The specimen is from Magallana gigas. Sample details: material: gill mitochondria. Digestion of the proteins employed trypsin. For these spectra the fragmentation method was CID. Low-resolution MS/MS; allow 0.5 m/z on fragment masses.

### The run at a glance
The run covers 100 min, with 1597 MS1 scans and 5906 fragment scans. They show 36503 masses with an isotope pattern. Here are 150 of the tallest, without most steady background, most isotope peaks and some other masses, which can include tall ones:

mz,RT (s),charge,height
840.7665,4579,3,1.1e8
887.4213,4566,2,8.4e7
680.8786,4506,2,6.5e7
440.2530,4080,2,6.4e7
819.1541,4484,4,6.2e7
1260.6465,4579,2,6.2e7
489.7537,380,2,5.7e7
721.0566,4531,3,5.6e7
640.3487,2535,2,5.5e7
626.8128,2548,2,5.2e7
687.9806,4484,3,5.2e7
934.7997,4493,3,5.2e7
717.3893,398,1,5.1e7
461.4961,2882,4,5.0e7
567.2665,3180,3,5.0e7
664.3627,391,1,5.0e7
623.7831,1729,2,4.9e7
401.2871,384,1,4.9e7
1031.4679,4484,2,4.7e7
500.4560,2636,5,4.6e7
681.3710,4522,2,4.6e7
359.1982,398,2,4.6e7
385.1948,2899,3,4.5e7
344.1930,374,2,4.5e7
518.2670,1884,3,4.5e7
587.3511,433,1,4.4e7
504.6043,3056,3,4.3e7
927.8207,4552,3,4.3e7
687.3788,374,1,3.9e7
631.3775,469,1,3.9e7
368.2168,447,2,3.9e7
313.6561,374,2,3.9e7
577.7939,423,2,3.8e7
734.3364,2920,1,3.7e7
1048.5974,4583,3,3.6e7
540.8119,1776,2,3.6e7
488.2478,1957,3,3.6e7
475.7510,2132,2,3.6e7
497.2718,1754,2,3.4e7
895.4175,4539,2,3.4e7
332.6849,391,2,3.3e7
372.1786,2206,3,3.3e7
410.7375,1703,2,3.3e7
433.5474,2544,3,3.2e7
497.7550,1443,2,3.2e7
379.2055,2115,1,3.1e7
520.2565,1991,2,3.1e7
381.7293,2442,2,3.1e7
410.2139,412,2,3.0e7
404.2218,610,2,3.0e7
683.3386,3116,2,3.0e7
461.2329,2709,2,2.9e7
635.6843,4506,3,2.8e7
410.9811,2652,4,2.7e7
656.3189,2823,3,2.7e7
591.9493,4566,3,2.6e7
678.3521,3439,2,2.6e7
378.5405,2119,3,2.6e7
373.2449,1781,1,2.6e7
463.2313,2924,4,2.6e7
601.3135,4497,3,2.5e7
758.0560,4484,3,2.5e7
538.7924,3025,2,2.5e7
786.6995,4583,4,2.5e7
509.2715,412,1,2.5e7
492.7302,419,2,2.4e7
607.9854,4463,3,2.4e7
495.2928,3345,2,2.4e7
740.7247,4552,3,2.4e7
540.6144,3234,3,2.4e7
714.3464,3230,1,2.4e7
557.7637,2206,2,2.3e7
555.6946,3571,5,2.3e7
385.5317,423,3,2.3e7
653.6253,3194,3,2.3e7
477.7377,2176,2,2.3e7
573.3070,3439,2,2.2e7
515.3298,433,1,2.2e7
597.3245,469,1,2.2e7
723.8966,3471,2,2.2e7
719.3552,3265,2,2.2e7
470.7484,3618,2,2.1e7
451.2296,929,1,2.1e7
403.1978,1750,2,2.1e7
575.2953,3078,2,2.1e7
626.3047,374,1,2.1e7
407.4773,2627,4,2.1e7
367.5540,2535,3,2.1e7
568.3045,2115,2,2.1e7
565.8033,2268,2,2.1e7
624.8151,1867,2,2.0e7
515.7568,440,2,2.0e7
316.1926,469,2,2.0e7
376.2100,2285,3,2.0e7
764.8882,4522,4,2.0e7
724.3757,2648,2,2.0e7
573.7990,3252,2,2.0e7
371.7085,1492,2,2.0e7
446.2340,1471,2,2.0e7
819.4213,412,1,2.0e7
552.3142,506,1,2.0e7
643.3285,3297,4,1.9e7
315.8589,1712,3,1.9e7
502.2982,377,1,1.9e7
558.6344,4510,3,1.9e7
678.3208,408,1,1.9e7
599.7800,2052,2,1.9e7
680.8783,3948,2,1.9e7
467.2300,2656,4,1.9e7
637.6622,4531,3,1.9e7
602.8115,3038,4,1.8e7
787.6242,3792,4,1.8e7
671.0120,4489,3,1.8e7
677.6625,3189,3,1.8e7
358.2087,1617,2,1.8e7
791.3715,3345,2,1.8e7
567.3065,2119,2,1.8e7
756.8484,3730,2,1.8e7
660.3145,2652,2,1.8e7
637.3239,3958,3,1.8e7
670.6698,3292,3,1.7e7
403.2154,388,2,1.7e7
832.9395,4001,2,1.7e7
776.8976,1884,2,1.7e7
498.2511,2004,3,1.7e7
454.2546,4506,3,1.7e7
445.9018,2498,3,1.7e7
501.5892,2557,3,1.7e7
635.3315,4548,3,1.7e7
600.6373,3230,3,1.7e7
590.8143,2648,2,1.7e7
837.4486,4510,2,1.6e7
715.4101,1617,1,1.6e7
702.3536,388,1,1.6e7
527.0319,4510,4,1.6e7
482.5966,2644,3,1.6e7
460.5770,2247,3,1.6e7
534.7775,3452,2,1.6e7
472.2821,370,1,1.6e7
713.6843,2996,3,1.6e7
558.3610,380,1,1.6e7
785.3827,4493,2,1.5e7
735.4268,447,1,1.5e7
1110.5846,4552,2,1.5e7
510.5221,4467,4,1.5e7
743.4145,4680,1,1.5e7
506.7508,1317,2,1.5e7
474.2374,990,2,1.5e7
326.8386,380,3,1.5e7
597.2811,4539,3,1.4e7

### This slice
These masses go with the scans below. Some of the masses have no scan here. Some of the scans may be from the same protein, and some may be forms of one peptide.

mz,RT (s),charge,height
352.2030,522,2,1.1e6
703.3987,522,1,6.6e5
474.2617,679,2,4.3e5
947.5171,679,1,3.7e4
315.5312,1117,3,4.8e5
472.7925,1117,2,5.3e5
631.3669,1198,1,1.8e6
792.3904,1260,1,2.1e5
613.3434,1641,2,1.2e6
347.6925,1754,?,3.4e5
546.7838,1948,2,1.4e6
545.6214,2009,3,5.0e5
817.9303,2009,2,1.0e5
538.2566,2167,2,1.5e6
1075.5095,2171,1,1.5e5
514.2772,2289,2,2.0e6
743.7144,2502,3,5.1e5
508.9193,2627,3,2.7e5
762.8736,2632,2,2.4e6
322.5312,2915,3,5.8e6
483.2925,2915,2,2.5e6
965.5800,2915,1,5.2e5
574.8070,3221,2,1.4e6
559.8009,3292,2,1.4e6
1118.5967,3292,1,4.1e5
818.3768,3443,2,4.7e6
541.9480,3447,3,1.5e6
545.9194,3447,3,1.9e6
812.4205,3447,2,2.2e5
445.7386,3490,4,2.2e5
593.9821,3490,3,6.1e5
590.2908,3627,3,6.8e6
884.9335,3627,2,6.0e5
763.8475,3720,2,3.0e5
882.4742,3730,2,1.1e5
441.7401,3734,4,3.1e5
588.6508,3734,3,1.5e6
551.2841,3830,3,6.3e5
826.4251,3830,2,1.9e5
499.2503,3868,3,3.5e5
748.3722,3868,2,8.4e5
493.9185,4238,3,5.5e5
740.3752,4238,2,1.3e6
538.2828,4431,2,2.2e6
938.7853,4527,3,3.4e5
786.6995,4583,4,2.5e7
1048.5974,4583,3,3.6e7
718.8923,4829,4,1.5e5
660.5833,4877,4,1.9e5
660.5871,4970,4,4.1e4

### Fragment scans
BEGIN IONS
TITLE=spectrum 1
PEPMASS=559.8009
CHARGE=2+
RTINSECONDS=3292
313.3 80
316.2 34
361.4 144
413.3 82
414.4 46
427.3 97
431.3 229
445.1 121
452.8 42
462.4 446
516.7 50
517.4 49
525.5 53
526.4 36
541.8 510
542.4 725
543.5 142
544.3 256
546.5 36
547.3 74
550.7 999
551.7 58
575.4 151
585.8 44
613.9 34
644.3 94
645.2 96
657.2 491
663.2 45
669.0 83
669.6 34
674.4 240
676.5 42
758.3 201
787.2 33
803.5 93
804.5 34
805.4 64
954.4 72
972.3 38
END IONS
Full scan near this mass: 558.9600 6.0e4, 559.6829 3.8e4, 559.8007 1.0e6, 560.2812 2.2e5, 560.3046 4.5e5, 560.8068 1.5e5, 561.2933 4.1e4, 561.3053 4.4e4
Top candidate: [+42.0106]-GDTEVLTTLK [near certain, 99%]
Source protein: small monomeric GTPase (CGI_10022399, K1QWE5, Magallana gigas)
Ion assignments: 361.4 = y3 | 462.4 = y4 | 575.4 = y5 | 674.4 = y6 | 803.5 = y7 | 452.8 = y8^2 | 316.2 = b3 | 445.1 = b4 | 544.3 = b5 | 657.2 = b6 | 758.3 = b7 | 427.3 = b4-H2O | 954.4 = b9-H2O | 550.7 = precursor-H2O^2 | 804.5 = y7 M+1

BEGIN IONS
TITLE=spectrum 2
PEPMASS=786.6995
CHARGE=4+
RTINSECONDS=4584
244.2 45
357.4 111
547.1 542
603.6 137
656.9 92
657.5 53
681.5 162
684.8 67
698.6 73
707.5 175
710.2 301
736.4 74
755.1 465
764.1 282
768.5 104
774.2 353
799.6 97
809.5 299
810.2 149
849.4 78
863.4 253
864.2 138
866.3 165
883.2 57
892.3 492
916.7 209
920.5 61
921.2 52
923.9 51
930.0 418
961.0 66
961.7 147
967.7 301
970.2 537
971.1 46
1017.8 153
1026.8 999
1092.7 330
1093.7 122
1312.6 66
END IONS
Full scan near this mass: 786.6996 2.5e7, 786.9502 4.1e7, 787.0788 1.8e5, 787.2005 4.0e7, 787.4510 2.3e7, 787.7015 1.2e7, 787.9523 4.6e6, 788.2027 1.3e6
Top candidate: NDEELNKLLSGVTIAQGGVLPNIQAVLLPK [very likely, 90%]
Source protein: Histone H2A (A0A8W8K5M1, Magallana gigas)
Ion assignments: 244.2 = y2 | 357.4 = y3 | 768.5 = y7 | 1092.7 = y10 | 547.1 = y10^2 | 603.6 = y11^2 | 681.5 = y13^2 | 710.2 = y14^2 | 774.2 = y15^2 | 809.5 = y16^2 | 866.3 = y17^2 | 916.7 = y18^2 | 1312.6 = b12 | 656.9 = b12^2 | 707.5 = b13^2 | 764.1 = b14^2 | 799.6 = b15^2 | 863.4 = b16^2 | 892.3 = b17^2 | 920.5 = b18^2 | 970.2 = b19^2 | 1026.8 = b20^2 | 883.2 = b17-H2O^2 | 961.0 = b19-H2O^2 | 1017.8 = b20-H2O^2 | 1093.7 = y10 M+1

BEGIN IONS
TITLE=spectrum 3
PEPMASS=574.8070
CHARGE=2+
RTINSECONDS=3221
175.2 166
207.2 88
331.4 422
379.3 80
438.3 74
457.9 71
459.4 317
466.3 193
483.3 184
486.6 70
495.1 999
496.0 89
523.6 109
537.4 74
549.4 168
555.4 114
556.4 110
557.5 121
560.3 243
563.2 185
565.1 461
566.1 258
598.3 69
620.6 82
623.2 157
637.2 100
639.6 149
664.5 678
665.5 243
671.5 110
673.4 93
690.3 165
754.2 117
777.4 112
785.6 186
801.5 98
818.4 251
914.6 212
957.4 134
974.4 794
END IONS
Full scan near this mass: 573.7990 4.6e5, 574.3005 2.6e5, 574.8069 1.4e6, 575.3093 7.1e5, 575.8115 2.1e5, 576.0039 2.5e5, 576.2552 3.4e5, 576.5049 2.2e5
Top candidate: SFENVLQGVR [near certain, 99%]
Source protein: Acyl-coenzyme A thioesterase 13 (CGI_10010231, K1PJ43, Magallana gigas)
Ion assignments: 175.2 = y1 | 331.4 = y3 | 459.4 = y4 | 671.5 = y6 | 785.6 = y7 | 914.6 = y8 | 457.9 = y8^2 | 690.3 = b6 | 818.4 = b7 | 974.4 = b9 | 555.4 = y5-NH3 | 560.3 = b5-NH3 | 673.4 = b6-NH3 | 801.5 = b7-NH3 | 957.4 = b9-NH3 | 207.2 = a2

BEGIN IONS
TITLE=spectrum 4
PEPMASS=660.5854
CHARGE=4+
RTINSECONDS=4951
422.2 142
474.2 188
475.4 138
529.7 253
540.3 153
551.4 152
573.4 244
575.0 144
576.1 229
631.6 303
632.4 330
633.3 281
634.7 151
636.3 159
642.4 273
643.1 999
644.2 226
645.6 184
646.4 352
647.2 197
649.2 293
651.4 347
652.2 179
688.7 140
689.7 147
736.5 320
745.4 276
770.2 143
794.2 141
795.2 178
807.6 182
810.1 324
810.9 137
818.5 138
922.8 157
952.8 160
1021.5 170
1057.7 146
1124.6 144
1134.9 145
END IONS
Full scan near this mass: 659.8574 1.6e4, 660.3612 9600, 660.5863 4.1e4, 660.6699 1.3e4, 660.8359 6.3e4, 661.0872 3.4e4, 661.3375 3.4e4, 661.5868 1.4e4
Top candidate: DAAVEATDKAEFQIEVDAYEAILK [very likely, 90%]
Source protein: ATP synthase subunit delta, mitochondrial (CGI_10004572, K1PQJ9, Magallana gigas)
Ion assignments: 573.4 = y5 | 736.5 = y6 | 807.6 = y7 | 922.8 = y8 | 1021.5 = y9 | 576.1 = y10^2 | 632.4 = y11^2 | 770.2 = y13^2 | 551.4 = b11^2 | 810.1 = b15^2 | 952.8 = b18^2 | 745.4 = b14^2 or a8

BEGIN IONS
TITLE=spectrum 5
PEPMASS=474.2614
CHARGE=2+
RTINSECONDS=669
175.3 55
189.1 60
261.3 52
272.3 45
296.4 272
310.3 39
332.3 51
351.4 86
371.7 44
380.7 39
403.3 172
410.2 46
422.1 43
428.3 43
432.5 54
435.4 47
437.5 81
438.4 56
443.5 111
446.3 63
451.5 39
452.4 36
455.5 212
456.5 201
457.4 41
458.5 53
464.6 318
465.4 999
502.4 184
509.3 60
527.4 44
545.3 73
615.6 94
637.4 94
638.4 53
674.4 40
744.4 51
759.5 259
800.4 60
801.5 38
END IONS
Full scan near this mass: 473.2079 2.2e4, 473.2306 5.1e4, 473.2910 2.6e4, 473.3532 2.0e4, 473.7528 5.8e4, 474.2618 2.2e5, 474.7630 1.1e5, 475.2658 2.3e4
Top candidate: STGSLVAQGK [near certain, 99%]
Source protein: Acyl-coenzyme A thioesterase 13 (CGI_10010231, K1PJ43, Magallana gigas)
Ion assignments: 332.3 = y3 | 403.3 = y4 | 502.4 = y5 | 615.6 = y6 | 759.5 = y8 | 189.1 = b2 | 446.3 = b5 | 545.3 = b6 | 744.4 = b8 | 801.5 = b9 | 428.3 = b5-H2O | 527.4 = b6-H2O | 465.4 = precursor-H2O^2

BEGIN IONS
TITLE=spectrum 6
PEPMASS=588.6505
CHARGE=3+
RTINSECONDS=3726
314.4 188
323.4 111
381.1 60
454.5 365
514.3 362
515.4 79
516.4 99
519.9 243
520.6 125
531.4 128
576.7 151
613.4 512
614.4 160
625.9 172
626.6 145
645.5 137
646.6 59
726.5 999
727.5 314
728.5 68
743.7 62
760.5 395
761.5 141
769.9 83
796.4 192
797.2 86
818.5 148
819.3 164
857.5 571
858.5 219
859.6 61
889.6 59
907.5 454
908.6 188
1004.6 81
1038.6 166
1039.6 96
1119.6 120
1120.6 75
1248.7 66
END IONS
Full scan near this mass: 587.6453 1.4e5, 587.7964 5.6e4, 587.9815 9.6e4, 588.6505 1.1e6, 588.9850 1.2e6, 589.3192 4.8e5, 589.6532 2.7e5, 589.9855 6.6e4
Top candidate: RIEDVLMFDELQKK [near certain, 99%]
Source protein: NADH dehydrogenase [ubiquinone] 1 beta subcomplex subunit 5, mitochondrial (CGI_10012417, K1P3Y3, Magallana gigas)
Ion assignments: 516.4 = y4 | 645.5 = y5 | 323.4 = y5^2 | 760.5 = y6 | 381.1 = y6^2 | 907.5 = y7 | 454.5 = y7^2 | 1038.6 = y8 | 519.9 = y8^2 | 576.7 = y9^2 | 625.9 = y10^2 | 514.3 = b4 | 613.4 = b5 | 726.5 = b6 | 857.5 = b7 | 1004.6 = b8 | 1119.6 = b9 | 1248.7 = b10 | 889.6 = y7-H2O | 515.4 = b4 M+1 | 614.4 = b5 M+1 | 646.6 = y5 M+1 | 727.5 = b6 M+1 | 761.5 = y6 M+1 | 858.5 = b7 M+1 | 908.6 = y7 M+1 | 1039.6 = y8 M+1 | 1120.6 = b9 M+1

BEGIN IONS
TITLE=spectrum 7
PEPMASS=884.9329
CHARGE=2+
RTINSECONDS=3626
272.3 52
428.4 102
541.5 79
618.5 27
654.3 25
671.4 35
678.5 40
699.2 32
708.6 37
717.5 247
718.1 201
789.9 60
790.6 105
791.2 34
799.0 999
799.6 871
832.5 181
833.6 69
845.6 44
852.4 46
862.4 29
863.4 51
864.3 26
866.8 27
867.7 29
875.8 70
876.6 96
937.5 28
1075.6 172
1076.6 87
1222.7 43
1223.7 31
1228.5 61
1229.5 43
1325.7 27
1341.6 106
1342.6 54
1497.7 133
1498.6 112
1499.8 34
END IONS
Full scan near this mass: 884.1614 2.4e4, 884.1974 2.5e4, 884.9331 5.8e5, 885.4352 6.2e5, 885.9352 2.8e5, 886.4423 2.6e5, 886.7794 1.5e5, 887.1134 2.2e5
Top candidate: GDYPNFWGPGHIGVPR [near certain, 99%]
Source protein: NADH dehydrogenase [ubiquinone] 1 beta subcomplex subunit 5, mitochondrial (CGI_10012417, K1P3Y3, Magallana gigas)
Ion assignments: 272.3 = y2 | 428.4 = y4 | 541.5 = y5 | 678.5 = y6 | 832.5 = y8 | 1075.6 = y10 | 1222.7 = y11 | 799.0 = y14^2 | 937.5 = b8 | 1228.5 = b11 | 1341.6 = b12 | 671.4 = b12^2 | 1497.7 = b14 | 862.4 = b7-H2O | 863.4 = b7-NH3 | 852.4 = a7 | 717.5 = y7-H2O or y13^2 | 833.6 = y8 M+1 | 864.3 = b7-NH3 M+1 | 1076.6 = y10 M+1 | 1223.7 = y11 M+1 | 1229.5 = b11 M+1 | 1342.6 = b12 M+1 | 1498.6 = b14 M+1

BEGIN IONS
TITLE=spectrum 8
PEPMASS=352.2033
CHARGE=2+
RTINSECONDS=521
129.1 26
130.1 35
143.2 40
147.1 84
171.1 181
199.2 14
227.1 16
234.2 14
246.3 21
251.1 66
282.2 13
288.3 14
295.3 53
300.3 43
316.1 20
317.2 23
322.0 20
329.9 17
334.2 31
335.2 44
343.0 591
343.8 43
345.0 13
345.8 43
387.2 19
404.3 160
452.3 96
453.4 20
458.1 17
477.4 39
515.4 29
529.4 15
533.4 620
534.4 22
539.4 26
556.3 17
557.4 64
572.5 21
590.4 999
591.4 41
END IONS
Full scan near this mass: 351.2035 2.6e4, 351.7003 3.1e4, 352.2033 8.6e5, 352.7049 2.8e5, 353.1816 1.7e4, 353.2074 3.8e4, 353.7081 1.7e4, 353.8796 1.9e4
Top candidate: LGESAVK [very likely, 90%]
Source protein: H15 domain-containing protein (A0A8W8I4V3, Magallana gigas)
Ion assignments: 147.1 = y1 | 246.3 = y2 | 317.2 = y3 | 404.3 = y4 | 533.4 = y5 | 590.4 = y6 | 171.1 = b2 | 557.4 = b6 | 129.1 = y1-H2O | 130.1 = y1-NH3 | 515.4 = y5-H2O | 572.5 = y6-H2O | 539.4 = b6-H2O | 143.2 = a2 | 343.0 = precursor-H2O^2 | 534.4 = y5 M+1 | 591.4 = y6 M+1

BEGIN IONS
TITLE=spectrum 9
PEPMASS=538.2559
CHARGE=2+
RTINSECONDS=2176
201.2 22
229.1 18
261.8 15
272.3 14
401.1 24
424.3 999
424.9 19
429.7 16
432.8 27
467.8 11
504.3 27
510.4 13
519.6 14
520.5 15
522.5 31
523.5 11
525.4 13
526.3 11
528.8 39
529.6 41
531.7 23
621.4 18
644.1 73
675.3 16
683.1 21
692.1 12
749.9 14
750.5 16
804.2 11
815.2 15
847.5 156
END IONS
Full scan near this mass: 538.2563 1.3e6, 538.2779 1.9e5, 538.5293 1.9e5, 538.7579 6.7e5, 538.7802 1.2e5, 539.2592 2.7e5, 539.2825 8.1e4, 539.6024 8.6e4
Top candidate: DIPEGYEPR [near certain, 99%]
Source protein: NADH dehydrogenase [ubiquinone] 1 beta subcomplex subunit 5, mitochondrial (CGI_10012417, K1P3Y3, Magallana gigas)
Ion assignments: 401.1 = y3 | 847.5 = y7 | 424.3 = y7^2 | 201.2 = a2 | 529.6 = precursor-H2O^2

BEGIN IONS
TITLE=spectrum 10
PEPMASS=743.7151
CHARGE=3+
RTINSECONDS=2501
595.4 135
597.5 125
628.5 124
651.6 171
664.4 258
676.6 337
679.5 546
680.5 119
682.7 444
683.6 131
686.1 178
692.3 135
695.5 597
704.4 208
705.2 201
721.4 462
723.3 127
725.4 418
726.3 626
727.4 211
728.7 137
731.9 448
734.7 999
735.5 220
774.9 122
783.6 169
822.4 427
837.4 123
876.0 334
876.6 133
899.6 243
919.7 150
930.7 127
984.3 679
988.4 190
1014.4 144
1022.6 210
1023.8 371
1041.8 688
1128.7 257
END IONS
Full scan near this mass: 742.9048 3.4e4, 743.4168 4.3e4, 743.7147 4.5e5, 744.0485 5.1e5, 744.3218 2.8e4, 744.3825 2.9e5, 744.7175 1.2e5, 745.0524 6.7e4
Top candidate: LAPPKEVSQASVTVTGGKSEDE [very likely, 90%]
Source protein: SH3 domain-binding glutamic acid-rich-like protein (A0A8W8J2U6, Magallana gigas)
Ion assignments: 664.4 = y6 | 721.4 = y7 | 822.4 = y8 | 1022.6 = y10 | 682.7 = y20^3 | 783.6 = b16^2 | 876.0 = b18^2 | 919.7 = b19^2 | 984.3 = b20^2 | 1041.8 = b21^2 | 704.4 = y14^2 or b14^2

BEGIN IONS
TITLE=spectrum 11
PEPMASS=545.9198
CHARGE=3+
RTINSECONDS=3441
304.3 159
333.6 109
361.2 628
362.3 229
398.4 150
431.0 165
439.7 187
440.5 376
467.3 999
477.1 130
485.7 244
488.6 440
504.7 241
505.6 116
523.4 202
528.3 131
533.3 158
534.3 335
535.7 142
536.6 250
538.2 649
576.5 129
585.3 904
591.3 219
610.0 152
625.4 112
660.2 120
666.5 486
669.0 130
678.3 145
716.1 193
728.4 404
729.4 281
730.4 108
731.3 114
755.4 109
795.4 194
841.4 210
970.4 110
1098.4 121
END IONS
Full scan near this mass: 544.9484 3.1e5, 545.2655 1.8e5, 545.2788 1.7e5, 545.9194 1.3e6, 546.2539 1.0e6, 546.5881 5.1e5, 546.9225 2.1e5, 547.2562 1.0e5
Top candidate: WLYQSYEQAYER [near certain, 99%]
Source protein: NADH dehydrogenase [ubiquinone] 1 beta subcomplex subunit 5, mitochondrial (CGI_10012417, K1P3Y3, Magallana gigas)
Ion assignments: 304.3 = y2 | 467.3 = y3 | 538.2 = y4 | 666.5 = y5 | 795.4 = y6 | 398.4 = y6^2 | 523.4 = y8^2 | 669.0 = y10^2 | 591.3 = b4 | 678.3 = b5 | 841.4 = b6 | 970.4 = b7 | 485.7 = b7^2 | 1098.4 = b8 | 585.3 = b9^2 | 731.3 = b11^2 | 576.5 = b9-H2O^2

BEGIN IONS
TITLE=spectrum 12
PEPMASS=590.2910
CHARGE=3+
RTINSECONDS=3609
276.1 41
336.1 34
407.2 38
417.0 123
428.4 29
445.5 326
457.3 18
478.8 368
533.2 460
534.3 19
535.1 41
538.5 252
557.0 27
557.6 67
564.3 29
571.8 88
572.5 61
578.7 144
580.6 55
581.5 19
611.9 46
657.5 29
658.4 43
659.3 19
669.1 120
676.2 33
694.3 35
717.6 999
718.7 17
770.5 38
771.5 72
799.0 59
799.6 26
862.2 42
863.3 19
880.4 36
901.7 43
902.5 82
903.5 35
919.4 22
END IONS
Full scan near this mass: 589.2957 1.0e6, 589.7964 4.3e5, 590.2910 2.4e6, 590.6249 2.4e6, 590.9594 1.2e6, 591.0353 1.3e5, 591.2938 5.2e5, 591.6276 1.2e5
Top candidate: GDYPNFWGPGHIGVPR [near certain, 99%]
Source protein: NADH dehydrogenase [ubiquinone] 1 beta subcomplex subunit 5, mitochondrial (CGI_10012417, K1P3Y3, Magallana gigas)
Ion assignments: 428.4 = y4 | 417.0 = y8^2 | 445.5 = y9^2 | 538.5 = y10^2 | 611.9 = y11^2 | 669.1 = y12^2 | 717.6 = y13^2 | 478.8 = y13^3 | 799.0 = y14^2 | 533.2 = y14^3 | 336.1 = b3 | 694.3 = b6 | 880.4 = b7 | 919.4 = b8-H2O

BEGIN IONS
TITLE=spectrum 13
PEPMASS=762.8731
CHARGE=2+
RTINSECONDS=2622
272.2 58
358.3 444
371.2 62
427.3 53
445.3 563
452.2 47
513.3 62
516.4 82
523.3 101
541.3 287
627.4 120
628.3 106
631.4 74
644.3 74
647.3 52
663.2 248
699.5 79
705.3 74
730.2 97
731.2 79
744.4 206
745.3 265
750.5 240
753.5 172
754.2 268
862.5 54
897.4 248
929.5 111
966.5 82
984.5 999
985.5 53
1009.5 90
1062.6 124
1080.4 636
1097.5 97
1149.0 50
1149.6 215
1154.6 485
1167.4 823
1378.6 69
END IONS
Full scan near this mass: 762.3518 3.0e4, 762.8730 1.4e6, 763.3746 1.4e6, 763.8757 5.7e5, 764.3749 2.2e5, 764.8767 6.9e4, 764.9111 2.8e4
Top candidate: AEAVGISFSM[+15.9949]ASPNK [near certain, 99%]
Source protein: ATP synthase subunit delta, mitochondrial (CGI_10004572, K1PQJ9, Magallana gigas)
Ion assignments: 358.3 = y3 | 445.3 = y4 | 516.4 = y5 | 750.5 = y7 | 897.4 = y8 | 984.5 = y9 | 1097.5 = y10 | 1154.6 = y11 | 627.4 = y12^2 | 272.2 = b3 | 371.2 = b4 | 541.3 = b6 | 862.5 = b9 | 1009.5 = b10 | 1080.4 = b11 | 1167.4 = b12 | 1378.6 = b14 | 427.3 = y4-H2O | 966.5 = y9-H2O | 523.3 = b6-H2O | 1062.6 = b11-H2O | 1149.6 = b12-H2O | 513.3 = a6 | 663.2 = y13^2 or y6 | 754.2 = precursor-H2O^2 | 985.5 = y9 M+1

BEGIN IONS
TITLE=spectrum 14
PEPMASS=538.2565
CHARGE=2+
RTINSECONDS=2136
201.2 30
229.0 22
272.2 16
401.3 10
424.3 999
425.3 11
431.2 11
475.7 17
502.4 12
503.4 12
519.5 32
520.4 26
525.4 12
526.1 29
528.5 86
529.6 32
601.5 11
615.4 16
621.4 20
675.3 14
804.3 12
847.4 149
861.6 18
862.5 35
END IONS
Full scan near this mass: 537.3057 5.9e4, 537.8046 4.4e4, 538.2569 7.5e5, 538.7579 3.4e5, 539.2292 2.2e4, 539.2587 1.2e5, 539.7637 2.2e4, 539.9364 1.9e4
Top candidate: DIPEGYEPR [near certain, 99%]
Source protein: NADH dehydrogenase [ubiquinone] 1 beta subcomplex subunit 5, mitochondrial (CGI_10012417, K1P3Y3, Magallana gigas)
Ion assignments: 272.2 = y2 | 847.4 = y7 | 424.3 = y7^2 | 229.0 = b2 | 675.3 = b6 | 201.2 = a2

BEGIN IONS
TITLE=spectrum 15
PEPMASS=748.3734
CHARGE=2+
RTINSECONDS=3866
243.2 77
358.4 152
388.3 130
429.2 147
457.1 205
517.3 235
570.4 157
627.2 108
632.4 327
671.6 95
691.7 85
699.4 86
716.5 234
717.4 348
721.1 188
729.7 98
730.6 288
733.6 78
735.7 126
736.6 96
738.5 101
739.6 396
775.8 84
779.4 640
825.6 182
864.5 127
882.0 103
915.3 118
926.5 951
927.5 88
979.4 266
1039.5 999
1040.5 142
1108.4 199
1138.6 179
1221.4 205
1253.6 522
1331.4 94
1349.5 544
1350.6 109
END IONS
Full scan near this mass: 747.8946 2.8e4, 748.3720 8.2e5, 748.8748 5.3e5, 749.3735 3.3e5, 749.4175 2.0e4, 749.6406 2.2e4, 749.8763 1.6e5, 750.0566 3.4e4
Top candidate: IEDVLM[+15.9949]FDELQK [near certain, 99%]
Source protein: NADH dehydrogenase [ubiquinone] 1 beta subcomplex subunit 5, mitochondrial (CGI_10012417, K1P3Y3, Magallana gigas)
Ion assignments: 388.3 = y3 | 517.3 = y4 | 632.4 = y5 | 779.4 = y6 | 926.5 = y7 | 1039.5 = y8 | 1138.6 = y9 | 1253.6 = y10 | 627.2 = y10^2 | 691.7 = y11^2 | 243.2 = b2 | 358.4 = b3 | 457.1 = b4 | 570.4 = b5 | 717.4 = b6 | 864.5 = b7 | 979.4 = b8 | 1108.4 = b9 | 1221.4 = b10 | 1349.5 = b11 | 699.4 = b6-H2O | 429.2 = a4 | 739.6 = precursor-H2O^2 | 927.5 = y7 M+1 | 1040.5 = y8 M+1 | 1350.6 = b11 M+1

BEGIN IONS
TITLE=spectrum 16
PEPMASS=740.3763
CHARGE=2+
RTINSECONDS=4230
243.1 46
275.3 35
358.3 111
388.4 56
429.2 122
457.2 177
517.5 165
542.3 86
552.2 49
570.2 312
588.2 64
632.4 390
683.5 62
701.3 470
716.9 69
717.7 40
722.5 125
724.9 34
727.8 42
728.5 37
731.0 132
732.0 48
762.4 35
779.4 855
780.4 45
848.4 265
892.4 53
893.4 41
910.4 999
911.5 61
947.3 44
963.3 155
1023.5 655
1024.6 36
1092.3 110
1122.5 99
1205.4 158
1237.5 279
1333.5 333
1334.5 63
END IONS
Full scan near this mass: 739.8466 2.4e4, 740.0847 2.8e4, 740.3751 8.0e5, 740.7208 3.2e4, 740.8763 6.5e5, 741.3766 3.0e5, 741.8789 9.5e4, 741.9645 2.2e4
Compared with scan 15, this peptide measures about 15.99 Da lighter. Shared peaks include that scan's b2, b3, b4, b5, y3, y4, y5 and y6. Moved by the same mass: scan 15's b6 to 701.3, b7 to 848.4, b8 to 963.3, b9 to 1092.3, b10 to 1205.4.
Top candidate: IEDVLMFDELQK [near certain, 99%]
Source protein: NADH dehydrogenase [ubiquinone] 1 beta subcomplex subunit 5, mitochondrial (CGI_10012417, K1P3Y3, Magallana gigas)
Ion assignments: 275.3 = y2 | 388.4 = y3 | 517.5 = y4 | 632.4 = y5 | 779.4 = y6 | 910.4 = y7 | 1023.5 = y8 | 1122.5 = y9 | 1237.5 = y10 | 243.1 = b2 | 358.3 = b3 | 457.2 = b4 | 570.2 = b5 | 701.3 = b6 | 848.4 = b7 | 963.3 = b8 | 1092.3 = b9 | 1205.4 = b10 | 1333.5 = b11 | 762.4 = y6-NH3 | 892.4 = y7-H2O | 552.2 = b5-H2O | 683.5 = b6-H2O | 429.2 = a4 | 542.3 = a5 | 731.0 = precursor-H2O^2 | 780.4 = y6 M+1 | 911.5 = y7 M+1 | 1024.6 = y8 M+1 | 1334.5 = b11 M+1

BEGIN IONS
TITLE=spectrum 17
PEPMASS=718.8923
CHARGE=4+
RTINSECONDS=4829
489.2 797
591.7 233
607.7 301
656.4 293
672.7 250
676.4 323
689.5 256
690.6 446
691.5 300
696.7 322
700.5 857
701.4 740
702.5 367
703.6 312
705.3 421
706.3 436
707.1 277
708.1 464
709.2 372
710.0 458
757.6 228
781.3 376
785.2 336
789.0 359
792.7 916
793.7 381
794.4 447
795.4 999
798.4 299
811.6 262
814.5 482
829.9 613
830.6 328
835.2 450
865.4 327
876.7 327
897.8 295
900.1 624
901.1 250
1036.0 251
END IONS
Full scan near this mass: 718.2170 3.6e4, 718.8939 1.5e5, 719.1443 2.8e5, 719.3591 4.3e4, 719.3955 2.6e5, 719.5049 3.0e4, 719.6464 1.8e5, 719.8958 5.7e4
Top candidate: VGAGAPVYLAAVLEYLAAEVLELAGN[+0.9840]AAR [toss-up, 55%]
Source protein: Histone H2A (A0A8W8K5M1, Magallana gigas), if the peptide is right
Ion assignments: 489.2 = y5 | 781.3 = y15^2 | 656.4 = b14^2 | 794.4 = b16^2 | 829.9 = b17^2 | 865.4 = b18^2 | 1036.0 = b21^2

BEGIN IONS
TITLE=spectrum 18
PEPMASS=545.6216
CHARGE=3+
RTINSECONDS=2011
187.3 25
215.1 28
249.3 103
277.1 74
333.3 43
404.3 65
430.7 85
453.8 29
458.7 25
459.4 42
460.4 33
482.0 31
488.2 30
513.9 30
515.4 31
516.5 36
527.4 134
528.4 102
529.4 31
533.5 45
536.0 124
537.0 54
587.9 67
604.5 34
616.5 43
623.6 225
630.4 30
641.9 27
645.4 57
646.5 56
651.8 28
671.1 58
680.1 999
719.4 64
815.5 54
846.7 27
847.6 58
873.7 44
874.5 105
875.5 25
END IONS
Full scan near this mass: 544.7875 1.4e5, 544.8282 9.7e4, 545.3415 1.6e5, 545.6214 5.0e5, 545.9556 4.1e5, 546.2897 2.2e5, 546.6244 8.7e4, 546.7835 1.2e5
Top candidate: YIIANNKVDAEAASR [near certain, 99%]
Source protein: H15 domain-containing protein (A0A8W8I4V3, Magallana gigas)
Ion assignments: 333.3 = y3 | 404.3 = y4 | 533.5 = y5 | 604.5 = y6 | 719.4 = y7 | 587.9 = y11^2 | 623.6 = y12^2 | 680.1 = y13^2 | 616.5 = b11^2 | 651.8 = b12^2 | 515.4 = y5-H2O | 249.3 = a2

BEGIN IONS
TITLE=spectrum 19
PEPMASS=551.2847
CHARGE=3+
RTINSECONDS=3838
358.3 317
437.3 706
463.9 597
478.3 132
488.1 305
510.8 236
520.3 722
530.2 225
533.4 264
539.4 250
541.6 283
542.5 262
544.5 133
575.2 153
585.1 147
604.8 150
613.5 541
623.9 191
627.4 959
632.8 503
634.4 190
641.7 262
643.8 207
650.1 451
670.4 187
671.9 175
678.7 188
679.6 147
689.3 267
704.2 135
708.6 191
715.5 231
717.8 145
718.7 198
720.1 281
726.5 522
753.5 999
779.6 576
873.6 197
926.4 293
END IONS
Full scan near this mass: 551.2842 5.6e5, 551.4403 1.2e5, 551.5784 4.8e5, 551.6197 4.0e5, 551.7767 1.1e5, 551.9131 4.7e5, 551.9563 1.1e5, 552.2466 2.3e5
Compared with scan 15, the neutral mass is about 156.10 Da heavier. The peaks in common include scan 15's y6, y7 and y10^2. Shifted by that mass: scan 15's b4 to 613.5 (b5 here), b5 to 726.5 (b6 here), b6 to 873.6 (b7 here).
Top candidate: RIEDVLM[+15.9949]FDELQK [near certain, 99%]
Source protein: NADH dehydrogenase [ubiquinone] 1 beta subcomplex subunit 5, mitochondrial (CGI_10012417, K1P3Y3, Magallana gigas)
Ion assignments: 779.6 = y6 | 926.4 = y7 | 463.9 = y7^2 | 520.3 = y8^2 | 627.4 = y10^2 | 613.5 = b5 | 726.5 = b6 | 873.6 = b7 | 437.3 = b7^2 | 510.8 = b8^2 | 689.3 = b11^2 | 753.5 = b12^2 | 623.9 = b10-H2O^2 | 632.8 = b10^2 or y5

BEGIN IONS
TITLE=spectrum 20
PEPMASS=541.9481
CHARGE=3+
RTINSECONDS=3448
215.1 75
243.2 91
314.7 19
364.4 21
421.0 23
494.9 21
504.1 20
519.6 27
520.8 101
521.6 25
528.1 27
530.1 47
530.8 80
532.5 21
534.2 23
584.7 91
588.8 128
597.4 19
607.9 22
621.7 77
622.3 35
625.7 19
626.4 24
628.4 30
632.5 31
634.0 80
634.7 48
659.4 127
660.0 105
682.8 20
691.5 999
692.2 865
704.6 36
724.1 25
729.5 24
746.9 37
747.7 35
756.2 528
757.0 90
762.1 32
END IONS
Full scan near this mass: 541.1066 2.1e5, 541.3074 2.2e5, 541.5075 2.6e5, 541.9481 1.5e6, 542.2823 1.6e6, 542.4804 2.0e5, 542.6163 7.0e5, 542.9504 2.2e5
Relative to scan 15, this peptide measures about 128.09 Da heavier. Recurring here: scan 15's b2. Moved by the same mass, divided by the ion's charge: scan 15's y10^2 to 691.5 (y11^2 here), y11^2 to 756.2 (y12^2 here).
Top candidate: IEDVLM[+15.9949]FDELQKK [very likely, 90%]
Source protein: NADH dehydrogenase [ubiquinone] 1 beta subcomplex subunit 5, mitochondrial (CGI_10012417, K1P3Y3, Magallana gigas)
Ion assignments: 584.7 = y9^2 | 634.0 = y10^2 | 691.5 = y11^2 | 756.2 = y12^2 | 243.2 = b2 | 628.4 = y5-NH3 | 215.1 = a2

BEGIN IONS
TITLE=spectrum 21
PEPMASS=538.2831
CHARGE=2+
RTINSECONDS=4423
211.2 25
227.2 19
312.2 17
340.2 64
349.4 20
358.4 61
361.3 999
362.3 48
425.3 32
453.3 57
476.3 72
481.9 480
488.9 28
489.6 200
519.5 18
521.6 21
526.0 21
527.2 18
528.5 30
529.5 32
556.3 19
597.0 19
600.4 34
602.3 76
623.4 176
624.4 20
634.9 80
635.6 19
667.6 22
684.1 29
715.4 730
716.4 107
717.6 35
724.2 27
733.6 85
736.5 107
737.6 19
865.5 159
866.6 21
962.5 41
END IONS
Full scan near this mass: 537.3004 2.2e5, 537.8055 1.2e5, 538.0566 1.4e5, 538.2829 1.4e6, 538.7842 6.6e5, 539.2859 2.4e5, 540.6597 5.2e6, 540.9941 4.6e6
Top candidate: LPEIFDWR [near certain, 99%]
Source protein: Dipeptidyl peptidase 1 (A0A8W8LRC7, Magallana gigas)
Ion assignments: 361.3 = y2 | 476.3 = y3 | 623.4 = y4 | 736.5 = y5 | 865.5 = y6 | 962.5 = y7 | 481.9 = y7^2 | 211.2 = b2 | 340.2 = b3 | 453.3 = b4 | 600.4 = b5 | 715.4 = b6 | 425.3 = a4 | 529.5 = precursor-H2O^2 | 362.3 = y2 M+1 | 624.4 = y4 M+1 | 716.4 = b6 M+1 | 737.6 = y5 M+1 | 866.6 = y6 M+1

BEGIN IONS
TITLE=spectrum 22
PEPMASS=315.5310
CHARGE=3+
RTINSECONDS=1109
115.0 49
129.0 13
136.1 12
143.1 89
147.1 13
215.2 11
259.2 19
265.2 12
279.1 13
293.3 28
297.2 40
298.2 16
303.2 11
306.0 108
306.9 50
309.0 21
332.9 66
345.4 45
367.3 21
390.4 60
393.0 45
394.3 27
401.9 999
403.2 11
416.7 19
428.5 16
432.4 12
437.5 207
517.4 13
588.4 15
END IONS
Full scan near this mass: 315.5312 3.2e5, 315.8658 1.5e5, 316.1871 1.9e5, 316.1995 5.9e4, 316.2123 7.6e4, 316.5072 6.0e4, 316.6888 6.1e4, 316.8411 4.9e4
Top candidate: AALTALKEK [near certain, 99%]
Source protein: H15 domain-containing protein (A0A8W8I4V3, Magallana gigas)
Ion assignments: 517.4 = y4 | 588.4 = y5 | 345.4 = y6^2 | 401.9 = y7^2 | 437.5 = y8^2 | 143.1 = b2 | 393.0 = y7-H2O^2 | 115.0 = a2

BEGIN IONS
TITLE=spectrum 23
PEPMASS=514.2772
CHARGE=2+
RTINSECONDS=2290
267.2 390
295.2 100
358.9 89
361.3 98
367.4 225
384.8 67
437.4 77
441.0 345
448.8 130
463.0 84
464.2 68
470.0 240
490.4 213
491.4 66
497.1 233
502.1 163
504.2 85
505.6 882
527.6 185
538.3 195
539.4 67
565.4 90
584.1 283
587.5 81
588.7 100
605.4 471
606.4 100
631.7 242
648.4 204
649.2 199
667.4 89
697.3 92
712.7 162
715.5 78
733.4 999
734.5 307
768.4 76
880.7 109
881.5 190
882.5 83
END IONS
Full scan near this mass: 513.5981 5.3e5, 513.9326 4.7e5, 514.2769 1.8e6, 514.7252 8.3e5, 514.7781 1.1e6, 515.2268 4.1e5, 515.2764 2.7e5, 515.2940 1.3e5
Top candidate: FFKDETIK [near certain, 99%]
Source protein: ATP synthase subunit delta, mitochondrial (CGI_10004572, K1PQJ9, Magallana gigas)
Ion assignments: 361.3 = y3 | 490.4 = y4 | 605.4 = y5 | 733.4 = y6 | 367.4 = y6^2 | 880.7 = y7 | 441.0 = y7^2 | 295.2 = b2 | 538.3 = b4 | 667.4 = b5 | 768.4 = b6 | 384.8 = b6^2 | 881.5 = b7 | 715.5 = y6-H2O | 267.2 = a2 | 505.6 = precursor-H2O^2 | 491.4 = y4 M+1 | 539.4 = b4 M+1 | 606.4 = y5 M+1 | 734.5 = y6 M+1 | 882.5 = b7 M+1

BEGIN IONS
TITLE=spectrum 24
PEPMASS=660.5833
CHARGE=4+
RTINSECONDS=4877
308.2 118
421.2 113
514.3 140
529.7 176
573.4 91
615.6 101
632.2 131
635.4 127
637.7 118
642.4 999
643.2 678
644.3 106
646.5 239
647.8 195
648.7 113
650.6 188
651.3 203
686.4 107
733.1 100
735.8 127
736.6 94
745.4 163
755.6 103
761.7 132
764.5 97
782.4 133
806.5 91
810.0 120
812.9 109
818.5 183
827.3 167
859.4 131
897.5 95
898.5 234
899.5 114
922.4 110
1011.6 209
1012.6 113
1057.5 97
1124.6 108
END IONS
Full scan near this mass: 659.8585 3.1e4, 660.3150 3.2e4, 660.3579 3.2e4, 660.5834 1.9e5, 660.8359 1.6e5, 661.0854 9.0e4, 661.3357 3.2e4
Same precursor as scan 4. Shared peaks include that scan's b15^2, y5 and y8.
Top candidate: DAAVEATDKAEFQIEVDAYEAILK [very likely, 90%]
Source protein: ATP synthase subunit delta, mitochondrial (CGI_10004572, K1PQJ9, Magallana gigas)
Ion assignments: 573.4 = y5 | 922.4 = y8 | 810.0 = b15^2 | 859.4 = b16^2 | 745.4 = b14^2 or a8

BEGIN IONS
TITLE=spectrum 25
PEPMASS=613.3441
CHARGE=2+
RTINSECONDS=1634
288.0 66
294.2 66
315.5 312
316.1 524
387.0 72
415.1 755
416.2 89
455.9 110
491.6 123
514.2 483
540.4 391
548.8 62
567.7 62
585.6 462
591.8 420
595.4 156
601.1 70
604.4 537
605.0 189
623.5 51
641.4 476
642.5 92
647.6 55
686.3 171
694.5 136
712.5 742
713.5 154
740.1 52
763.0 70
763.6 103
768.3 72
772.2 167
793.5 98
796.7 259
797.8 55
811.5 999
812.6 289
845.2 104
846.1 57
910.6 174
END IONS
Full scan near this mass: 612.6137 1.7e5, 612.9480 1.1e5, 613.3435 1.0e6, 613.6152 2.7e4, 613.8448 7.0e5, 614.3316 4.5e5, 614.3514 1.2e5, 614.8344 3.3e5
Top candidate: [+42.0106]-SDAVVATPKPAK [near certain, 99%]
Source protein: H15 domain-containing protein (A0A8W8I4V3, Magallana gigas)
Ion assignments: 540.4 = y5 | 641.4 = y6 | 712.5 = y7 | 811.5 = y8 | 910.6 = y9 | 455.9 = y9^2 | 491.6 = y10^2 | 548.8 = y11^2 | 316.1 = b3 | 415.1 = b4 | 514.2 = b5 | 686.3 = b7 | 623.5 = y6-H2O | 694.5 = y7-H2O | 793.5 = y8-H2O | 288.0 = a3 | 604.4 = precursor-H2O^2 | 416.2 = b4 M+1 | 642.5 = y6 M+1 | 713.5 = y7 M+1 | 812.6 = y8 M+1

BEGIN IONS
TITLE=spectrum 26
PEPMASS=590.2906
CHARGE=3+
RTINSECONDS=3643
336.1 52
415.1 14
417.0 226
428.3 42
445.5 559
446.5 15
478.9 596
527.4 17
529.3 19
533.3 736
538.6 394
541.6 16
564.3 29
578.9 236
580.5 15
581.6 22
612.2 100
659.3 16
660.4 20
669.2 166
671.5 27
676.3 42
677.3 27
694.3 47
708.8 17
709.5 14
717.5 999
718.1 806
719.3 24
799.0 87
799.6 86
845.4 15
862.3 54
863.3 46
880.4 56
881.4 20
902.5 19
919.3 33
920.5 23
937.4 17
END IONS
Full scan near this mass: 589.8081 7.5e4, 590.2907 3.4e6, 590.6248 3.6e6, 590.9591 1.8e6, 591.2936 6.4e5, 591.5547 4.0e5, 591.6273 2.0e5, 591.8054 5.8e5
Same precursor as scan 12. Recurring here: that scan's y8^2, y9^2, y10^2, y11^2, y12^2, y13^3, y14^2 and y14^3.
Top candidate: GDYPNFWGPGHIGVPR [near certain, 99%]
Source protein: NADH dehydrogenase [ubiquinone] 1 beta subcomplex subunit 5, mitochondrial (CGI_10012417, K1P3Y3, Magallana gigas)
Ion assignments: 428.3 = y4 | 417.0 = y8^2 | 445.5 = y9^2 | 538.6 = y10^2 | 612.2 = y11^2 | 669.2 = y12^2 | 478.9 = y13^3 | 799.0 = y14^2 | 533.3 = y14^3 | 336.1 = b3 | 694.3 = b6 | 880.4 = b7 | 937.4 = b8 | 671.5 = b12^2 | 676.3 = b6-H2O | 919.3 = b8-H2O | 717.5 = y13^2 or y7-H2O | 881.4 = b7 M+1 | 920.5 = b8-H2O M+1

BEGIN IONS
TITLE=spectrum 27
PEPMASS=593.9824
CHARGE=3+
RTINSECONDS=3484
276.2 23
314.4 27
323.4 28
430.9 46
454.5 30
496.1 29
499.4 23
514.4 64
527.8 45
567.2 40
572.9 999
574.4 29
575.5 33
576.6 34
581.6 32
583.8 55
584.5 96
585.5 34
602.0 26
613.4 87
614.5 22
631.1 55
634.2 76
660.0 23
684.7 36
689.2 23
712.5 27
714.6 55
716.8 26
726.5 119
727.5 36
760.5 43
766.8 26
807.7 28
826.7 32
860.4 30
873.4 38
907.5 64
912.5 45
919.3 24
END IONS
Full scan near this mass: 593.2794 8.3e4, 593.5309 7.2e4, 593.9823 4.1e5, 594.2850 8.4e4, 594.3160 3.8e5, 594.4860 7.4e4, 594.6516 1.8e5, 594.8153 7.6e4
Relative to scan 6, the neutral mass is about 16.00 Da heavier. Shared peaks include that scan's b4, b5, b6, y6, y7 and y7^2. Shifted by that mass, divided by the ion's charge: scan 6's b7 to 873.4, y8^2 to 527.8, y9^2 to 584.5.
Top candidate: RIEDVLM[+15.9949]FDELQKK [near certain, 99%]
Source protein: NADH dehydrogenase [ubiquinone] 1 beta subcomplex subunit 5, mitochondrial (CGI_10012417, K1P3Y3, Magallana gigas)
Ion assignments: 760.5 = y6 | 907.5 = y7 | 454.5 = y7^2 | 527.8 = y8^2 | 584.5 = y9^2 | 514.4 = b4 | 613.4 = b5 | 726.5 = b6 | 873.4 = b7 | 499.4 = y4-NH3 | 614.5 = b5 M+1 | 727.5 = b6 M+1

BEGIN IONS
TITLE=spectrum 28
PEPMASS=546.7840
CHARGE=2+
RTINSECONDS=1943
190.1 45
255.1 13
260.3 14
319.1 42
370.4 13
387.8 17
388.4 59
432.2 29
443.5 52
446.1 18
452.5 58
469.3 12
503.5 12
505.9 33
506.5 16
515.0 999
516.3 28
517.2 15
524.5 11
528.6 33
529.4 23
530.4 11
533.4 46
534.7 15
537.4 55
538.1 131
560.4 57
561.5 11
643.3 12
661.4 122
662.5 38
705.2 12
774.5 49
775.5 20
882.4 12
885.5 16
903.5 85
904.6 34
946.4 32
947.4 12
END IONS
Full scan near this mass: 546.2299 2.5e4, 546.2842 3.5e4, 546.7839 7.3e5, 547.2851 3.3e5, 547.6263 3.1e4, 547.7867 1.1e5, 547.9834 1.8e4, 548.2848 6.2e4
Top candidate: [+42.0106]-M[+15.9949]ELTGDKLK [near certain, 99%]
Source protein: Mitochondrial import receptor subunit TOM22 homolog (A0A8W8M1W9, Magallana gigas)
Ion assignments: 388.4 = y3 | 560.4 = y5 | 661.4 = y6 | 774.5 = y7 | 903.5 = y8 | 452.5 = y8^2 | 190.1 = b1 | 319.1 = b2 | 432.2 = b3 | 533.4 = b4 | 946.4 = b8 | 515.0 = b4-H2O | 538.1 = precursor-H2O^2 | 561.5 = y5 M+1 | 662.5 = y6 M+1 | 775.5 = y7 M+1 | 904.6 = y8 M+1 | 947.4 = b8 M+1

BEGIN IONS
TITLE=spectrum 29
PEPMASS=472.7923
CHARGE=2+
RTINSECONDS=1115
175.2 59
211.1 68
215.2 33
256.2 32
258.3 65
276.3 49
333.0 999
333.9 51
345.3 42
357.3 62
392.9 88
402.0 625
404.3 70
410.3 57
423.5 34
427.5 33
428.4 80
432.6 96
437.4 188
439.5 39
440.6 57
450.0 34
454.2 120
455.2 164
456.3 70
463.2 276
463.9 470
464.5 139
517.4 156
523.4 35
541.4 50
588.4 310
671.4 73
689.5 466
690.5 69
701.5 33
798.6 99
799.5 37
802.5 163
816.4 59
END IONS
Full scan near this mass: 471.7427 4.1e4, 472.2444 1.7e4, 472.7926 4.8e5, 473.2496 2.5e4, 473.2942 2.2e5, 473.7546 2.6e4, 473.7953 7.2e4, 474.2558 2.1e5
The same neutral mass as scan 22, at another charge and at about the same time. Shared peaks include that scan's y4, y5, y6^2, y7^2 and y8^2.
Top candidate: AALTALKEK [near certain, 99%]
Source protein: H15 domain-containing protein (A0A8W8I4V3, Magallana gigas)
Ion assignments: 276.3 = y2 | 404.3 = y3 | 517.4 = y4 | 588.4 = y5 | 689.5 = y6 | 345.3 = y6^2 | 802.5 = y7 | 402.0 = y7^2 | 437.4 = y8^2 | 256.2 = b3 | 357.3 = b4 | 428.4 = b5 | 541.4 = b6 | 798.6 = b8 | 258.3 = y2-H2O | 671.4 = y6-H2O | 392.9 = y7-H2O^2 | 410.3 = b5-H2O | 523.4 = b6-H2O | 463.9 = precursor-H2O^2 | 690.5 = y6 M+1 | 799.5 = b8 M+1

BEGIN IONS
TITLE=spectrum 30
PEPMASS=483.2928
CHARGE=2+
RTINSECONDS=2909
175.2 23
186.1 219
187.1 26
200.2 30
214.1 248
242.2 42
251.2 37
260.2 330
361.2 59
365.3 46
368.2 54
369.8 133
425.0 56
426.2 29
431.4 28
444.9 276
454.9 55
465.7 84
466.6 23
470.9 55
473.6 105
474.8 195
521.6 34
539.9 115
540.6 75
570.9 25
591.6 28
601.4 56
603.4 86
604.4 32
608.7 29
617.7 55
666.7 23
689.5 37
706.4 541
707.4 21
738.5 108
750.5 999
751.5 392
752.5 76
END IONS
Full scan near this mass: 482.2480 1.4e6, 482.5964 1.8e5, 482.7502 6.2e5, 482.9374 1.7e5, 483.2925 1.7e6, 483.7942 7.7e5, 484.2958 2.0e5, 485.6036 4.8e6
Top candidate: NLHILDLK [near certain, 98%]
Source protein: NADH dehydrogenase [ubiquinone] 1 beta subcomplex subunit 5, mitochondrial (CGI_10012417, K1P3Y3, Magallana gigas)
Ion assignments: 260.2 = y2 | 601.4 = y5 | 738.5 = y6 | 369.8 = y6^2 | 365.3 = b3 | 706.4 = b6 | 242.2 = y2-H2O | 200.2 = a2 | 707.4 = b6 M+1

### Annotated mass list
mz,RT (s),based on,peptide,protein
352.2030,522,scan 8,LGESAVK,H15 domain-containing protein (A0A8W8I4V3)
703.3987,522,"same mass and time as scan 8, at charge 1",LGESAVK,H15 domain-containing protein (A0A8W8I4V3)
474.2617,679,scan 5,STGSLVAQGK,Acyl-coenzyme A thioesterase 13 (K1PJ43)
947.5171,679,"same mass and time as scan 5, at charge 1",STGSLVAQGK,Acyl-coenzyme A thioesterase 13 (K1PJ43)
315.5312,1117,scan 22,AALTALKEK,H15 domain-containing protein (A0A8W8I4V3)
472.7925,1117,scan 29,AALTALKEK,H15 domain-containing protein (A0A8W8I4V3)
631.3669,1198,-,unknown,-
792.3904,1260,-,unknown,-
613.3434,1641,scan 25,[+42.0106]-SDAVVATPKPAK,H15 domain-containing protein (A0A8W8I4V3)
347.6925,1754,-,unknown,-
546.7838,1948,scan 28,[+42.0106]-M[+15.9949]ELTGDKLK,Mitochondrial import receptor subunit TOM22 homolog (A0A8W8M1W9)
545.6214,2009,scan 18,YIIANNKVDAEAASR,H15 domain-containing protein (A0A8W8I4V3)
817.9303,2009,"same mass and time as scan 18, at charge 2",YIIANNKVDAEAASR,H15 domain-containing protein (A0A8W8I4V3)
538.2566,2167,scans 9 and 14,DIPEGYEPR,"NADH dehydrogenase [ubiquinone] 1 beta subcomplex subunit 5, mitochondrial (K1P3Y3)"
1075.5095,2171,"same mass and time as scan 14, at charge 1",DIPEGYEPR,"NADH dehydrogenase [ubiquinone] 1 beta subcomplex subunit 5, mitochondrial (K1P3Y3)"
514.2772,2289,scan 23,FFKDETIK,"ATP synthase subunit delta, mitochondrial (K1PQJ9)"
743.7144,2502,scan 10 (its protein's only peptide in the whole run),LAPPKEVSQASVTVTGGKSEDE,SH3 domain-binding glutamic acid-rich-like protein (A0A8W8J2U6) (rests on one peptide)
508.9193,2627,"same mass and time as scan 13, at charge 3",AEAVGISFSM[+15.9949]ASPNK,"ATP synthase subunit delta, mitochondrial (K1PQJ9)"
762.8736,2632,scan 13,AEAVGISFSM[+15.9949]ASPNK,"ATP synthase subunit delta, mitochondrial (K1PQJ9)"
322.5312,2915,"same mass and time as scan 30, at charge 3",NLHILDLK,"NADH dehydrogenase [ubiquinone] 1 beta subcomplex subunit 5, mitochondrial (K1P3Y3)"
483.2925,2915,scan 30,NLHILDLK,"NADH dehydrogenase [ubiquinone] 1 beta subcomplex subunit 5, mitochondrial (K1P3Y3)"
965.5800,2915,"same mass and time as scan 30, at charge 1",NLHILDLK,"NADH dehydrogenase [ubiquinone] 1 beta subcomplex subunit 5, mitochondrial (K1P3Y3)"
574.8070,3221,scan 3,SFENVLQGVR,Acyl-coenzyme A thioesterase 13 (K1PJ43)
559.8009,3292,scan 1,[+42.0106]-GDTEVLTTLK,small monomeric GTPase (K1QWE5)
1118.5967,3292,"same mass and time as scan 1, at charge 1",[+42.0106]-GDTEVLTTLK,small monomeric GTPase (K1QWE5)
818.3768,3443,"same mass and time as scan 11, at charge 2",WLYQSYEQAYER,"NADH dehydrogenase [ubiquinone] 1 beta subcomplex subunit 5, mitochondrial (K1P3Y3)"
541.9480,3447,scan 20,IEDVLM[+15.9949]FDELQKK,"NADH dehydrogenase [ubiquinone] 1 beta subcomplex subunit 5, mitochondrial (K1P3Y3)"
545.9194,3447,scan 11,WLYQSYEQAYER,"NADH dehydrogenase [ubiquinone] 1 beta subcomplex subunit 5, mitochondrial (K1P3Y3)"
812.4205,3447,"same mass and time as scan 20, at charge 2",IEDVLM[+15.9949]FDELQKK,"NADH dehydrogenase [ubiquinone] 1 beta subcomplex subunit 5, mitochondrial (K1P3Y3)"
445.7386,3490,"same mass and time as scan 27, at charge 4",RIEDVLM[+15.9949]FDELQKK,"NADH dehydrogenase [ubiquinone] 1 beta subcomplex subunit 5, mitochondrial (K1P3Y3)"
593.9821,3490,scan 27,RIEDVLM[+15.9949]FDELQKK,"NADH dehydrogenase [ubiquinone] 1 beta subcomplex subunit 5, mitochondrial (K1P3Y3)"
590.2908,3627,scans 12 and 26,GDYPNFWGPGHIGVPR,"NADH dehydrogenase [ubiquinone] 1 beta subcomplex subunit 5, mitochondrial (K1P3Y3)"
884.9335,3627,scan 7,GDYPNFWGPGHIGVPR,"NADH dehydrogenase [ubiquinone] 1 beta subcomplex subunit 5, mitochondrial (K1P3Y3)"
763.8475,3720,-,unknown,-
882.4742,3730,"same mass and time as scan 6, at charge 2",RIEDVLMFDELQKK,"NADH dehydrogenase [ubiquinone] 1 beta subcomplex subunit 5, mitochondrial (K1P3Y3)"
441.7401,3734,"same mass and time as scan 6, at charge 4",RIEDVLMFDELQKK,"NADH dehydrogenase [ubiquinone] 1 beta subcomplex subunit 5, mitochondrial (K1P3Y3)"
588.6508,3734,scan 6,RIEDVLMFDELQKK,"NADH dehydrogenase [ubiquinone] 1 beta subcomplex subunit 5, mitochondrial (K1P3Y3)"
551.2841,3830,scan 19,RIEDVLM[+15.9949]FDELQK,"NADH dehydrogenase [ubiquinone] 1 beta subcomplex subunit 5, mitochondrial (K1P3Y3)"
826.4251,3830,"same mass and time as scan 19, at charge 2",RIEDVLM[+15.9949]FDELQK,"NADH dehydrogenase [ubiquinone] 1 beta subcomplex subunit 5, mitochondrial (K1P3Y3)"
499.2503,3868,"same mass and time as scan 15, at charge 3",IEDVLM[+15.9949]FDELQK,"NADH dehydrogenase [ubiquinone] 1 beta subcomplex subunit 5, mitochondrial (K1P3Y3)"
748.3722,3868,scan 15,IEDVLM[+15.9949]FDELQK,"NADH dehydrogenase [ubiquinone] 1 beta subcomplex subunit 5, mitochondrial (K1P3Y3)"
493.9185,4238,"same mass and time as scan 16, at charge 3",IEDVLMFDELQK,"NADH dehydrogenase [ubiquinone] 1 beta subcomplex subunit 5, mitochondrial (K1P3Y3)"
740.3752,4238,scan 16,IEDVLMFDELQK,"NADH dehydrogenase [ubiquinone] 1 beta subcomplex subunit 5, mitochondrial (K1P3Y3)"
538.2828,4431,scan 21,LPEIFDWR,Dipeptidyl peptidase 1 (A0A8W8LRC7)
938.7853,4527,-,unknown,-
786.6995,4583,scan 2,NDEELNKLLSGVTIAQGGVLPNIQAVLLPK,Histone H2A (A0A8W8K5M1)
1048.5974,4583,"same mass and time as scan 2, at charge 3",NDEELNKLLSGVTIAQGGVLPNIQAVLLPK,Histone H2A (A0A8W8K5M1)
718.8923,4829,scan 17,VGAGAPVYLAAVLEYLAAEVLELAGN[+0.9840]AAR (uncertain),"Histone H2A (A0A8W8K5M1), if the peptide is right"
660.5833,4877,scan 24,DAAVEATDKAEFQIEVDAYEAILK,"ATP synthase subunit delta, mitochondrial (K1PQJ9)"
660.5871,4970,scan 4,DAAVEATDKAEFQIEVDAYEAILK,"ATP synthase subunit delta, mitochondrial (K1PQJ9)"

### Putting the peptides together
- Scans 3 and 5: 2 peptides of Acyl-coenzyme A thioesterase 13 (CGI_10010231, K1PJ43, Magallana gigas). These scans cover residues 47-56 and 151-160 of its 166 residues.
- Scans 4, 13, 23 and 24: 3 peptides of ATP synthase subunit delta, mitochondrial (CGI_10004572, K1PQJ9, Magallana gigas). These scans cover residues 33-47, 49-56 and 142-165 of its 171 residues.
- Scans 6, 7, 9, 11, 12, 14, 15, 16, 19, 20, 26, 27 and 30: 8 peptides of NADH dehydrogenase [ubiquinone] 1 beta subcomplex subunit 5, mitochondrial (CGI_10012417, K1P3Y3, Magallana gigas). These scans cover residues 54-69, 111-119, 135-154 and 187-200 of its 724 residues.
- Scans 8, 18, 22, 25 and 29: 4 peptides of H15 domain-containing protein (A0A8W8I4V3, Magallana gigas). These scans cover residues 2-13, 35-43, 54-68 and 97-103 of its 190 residues.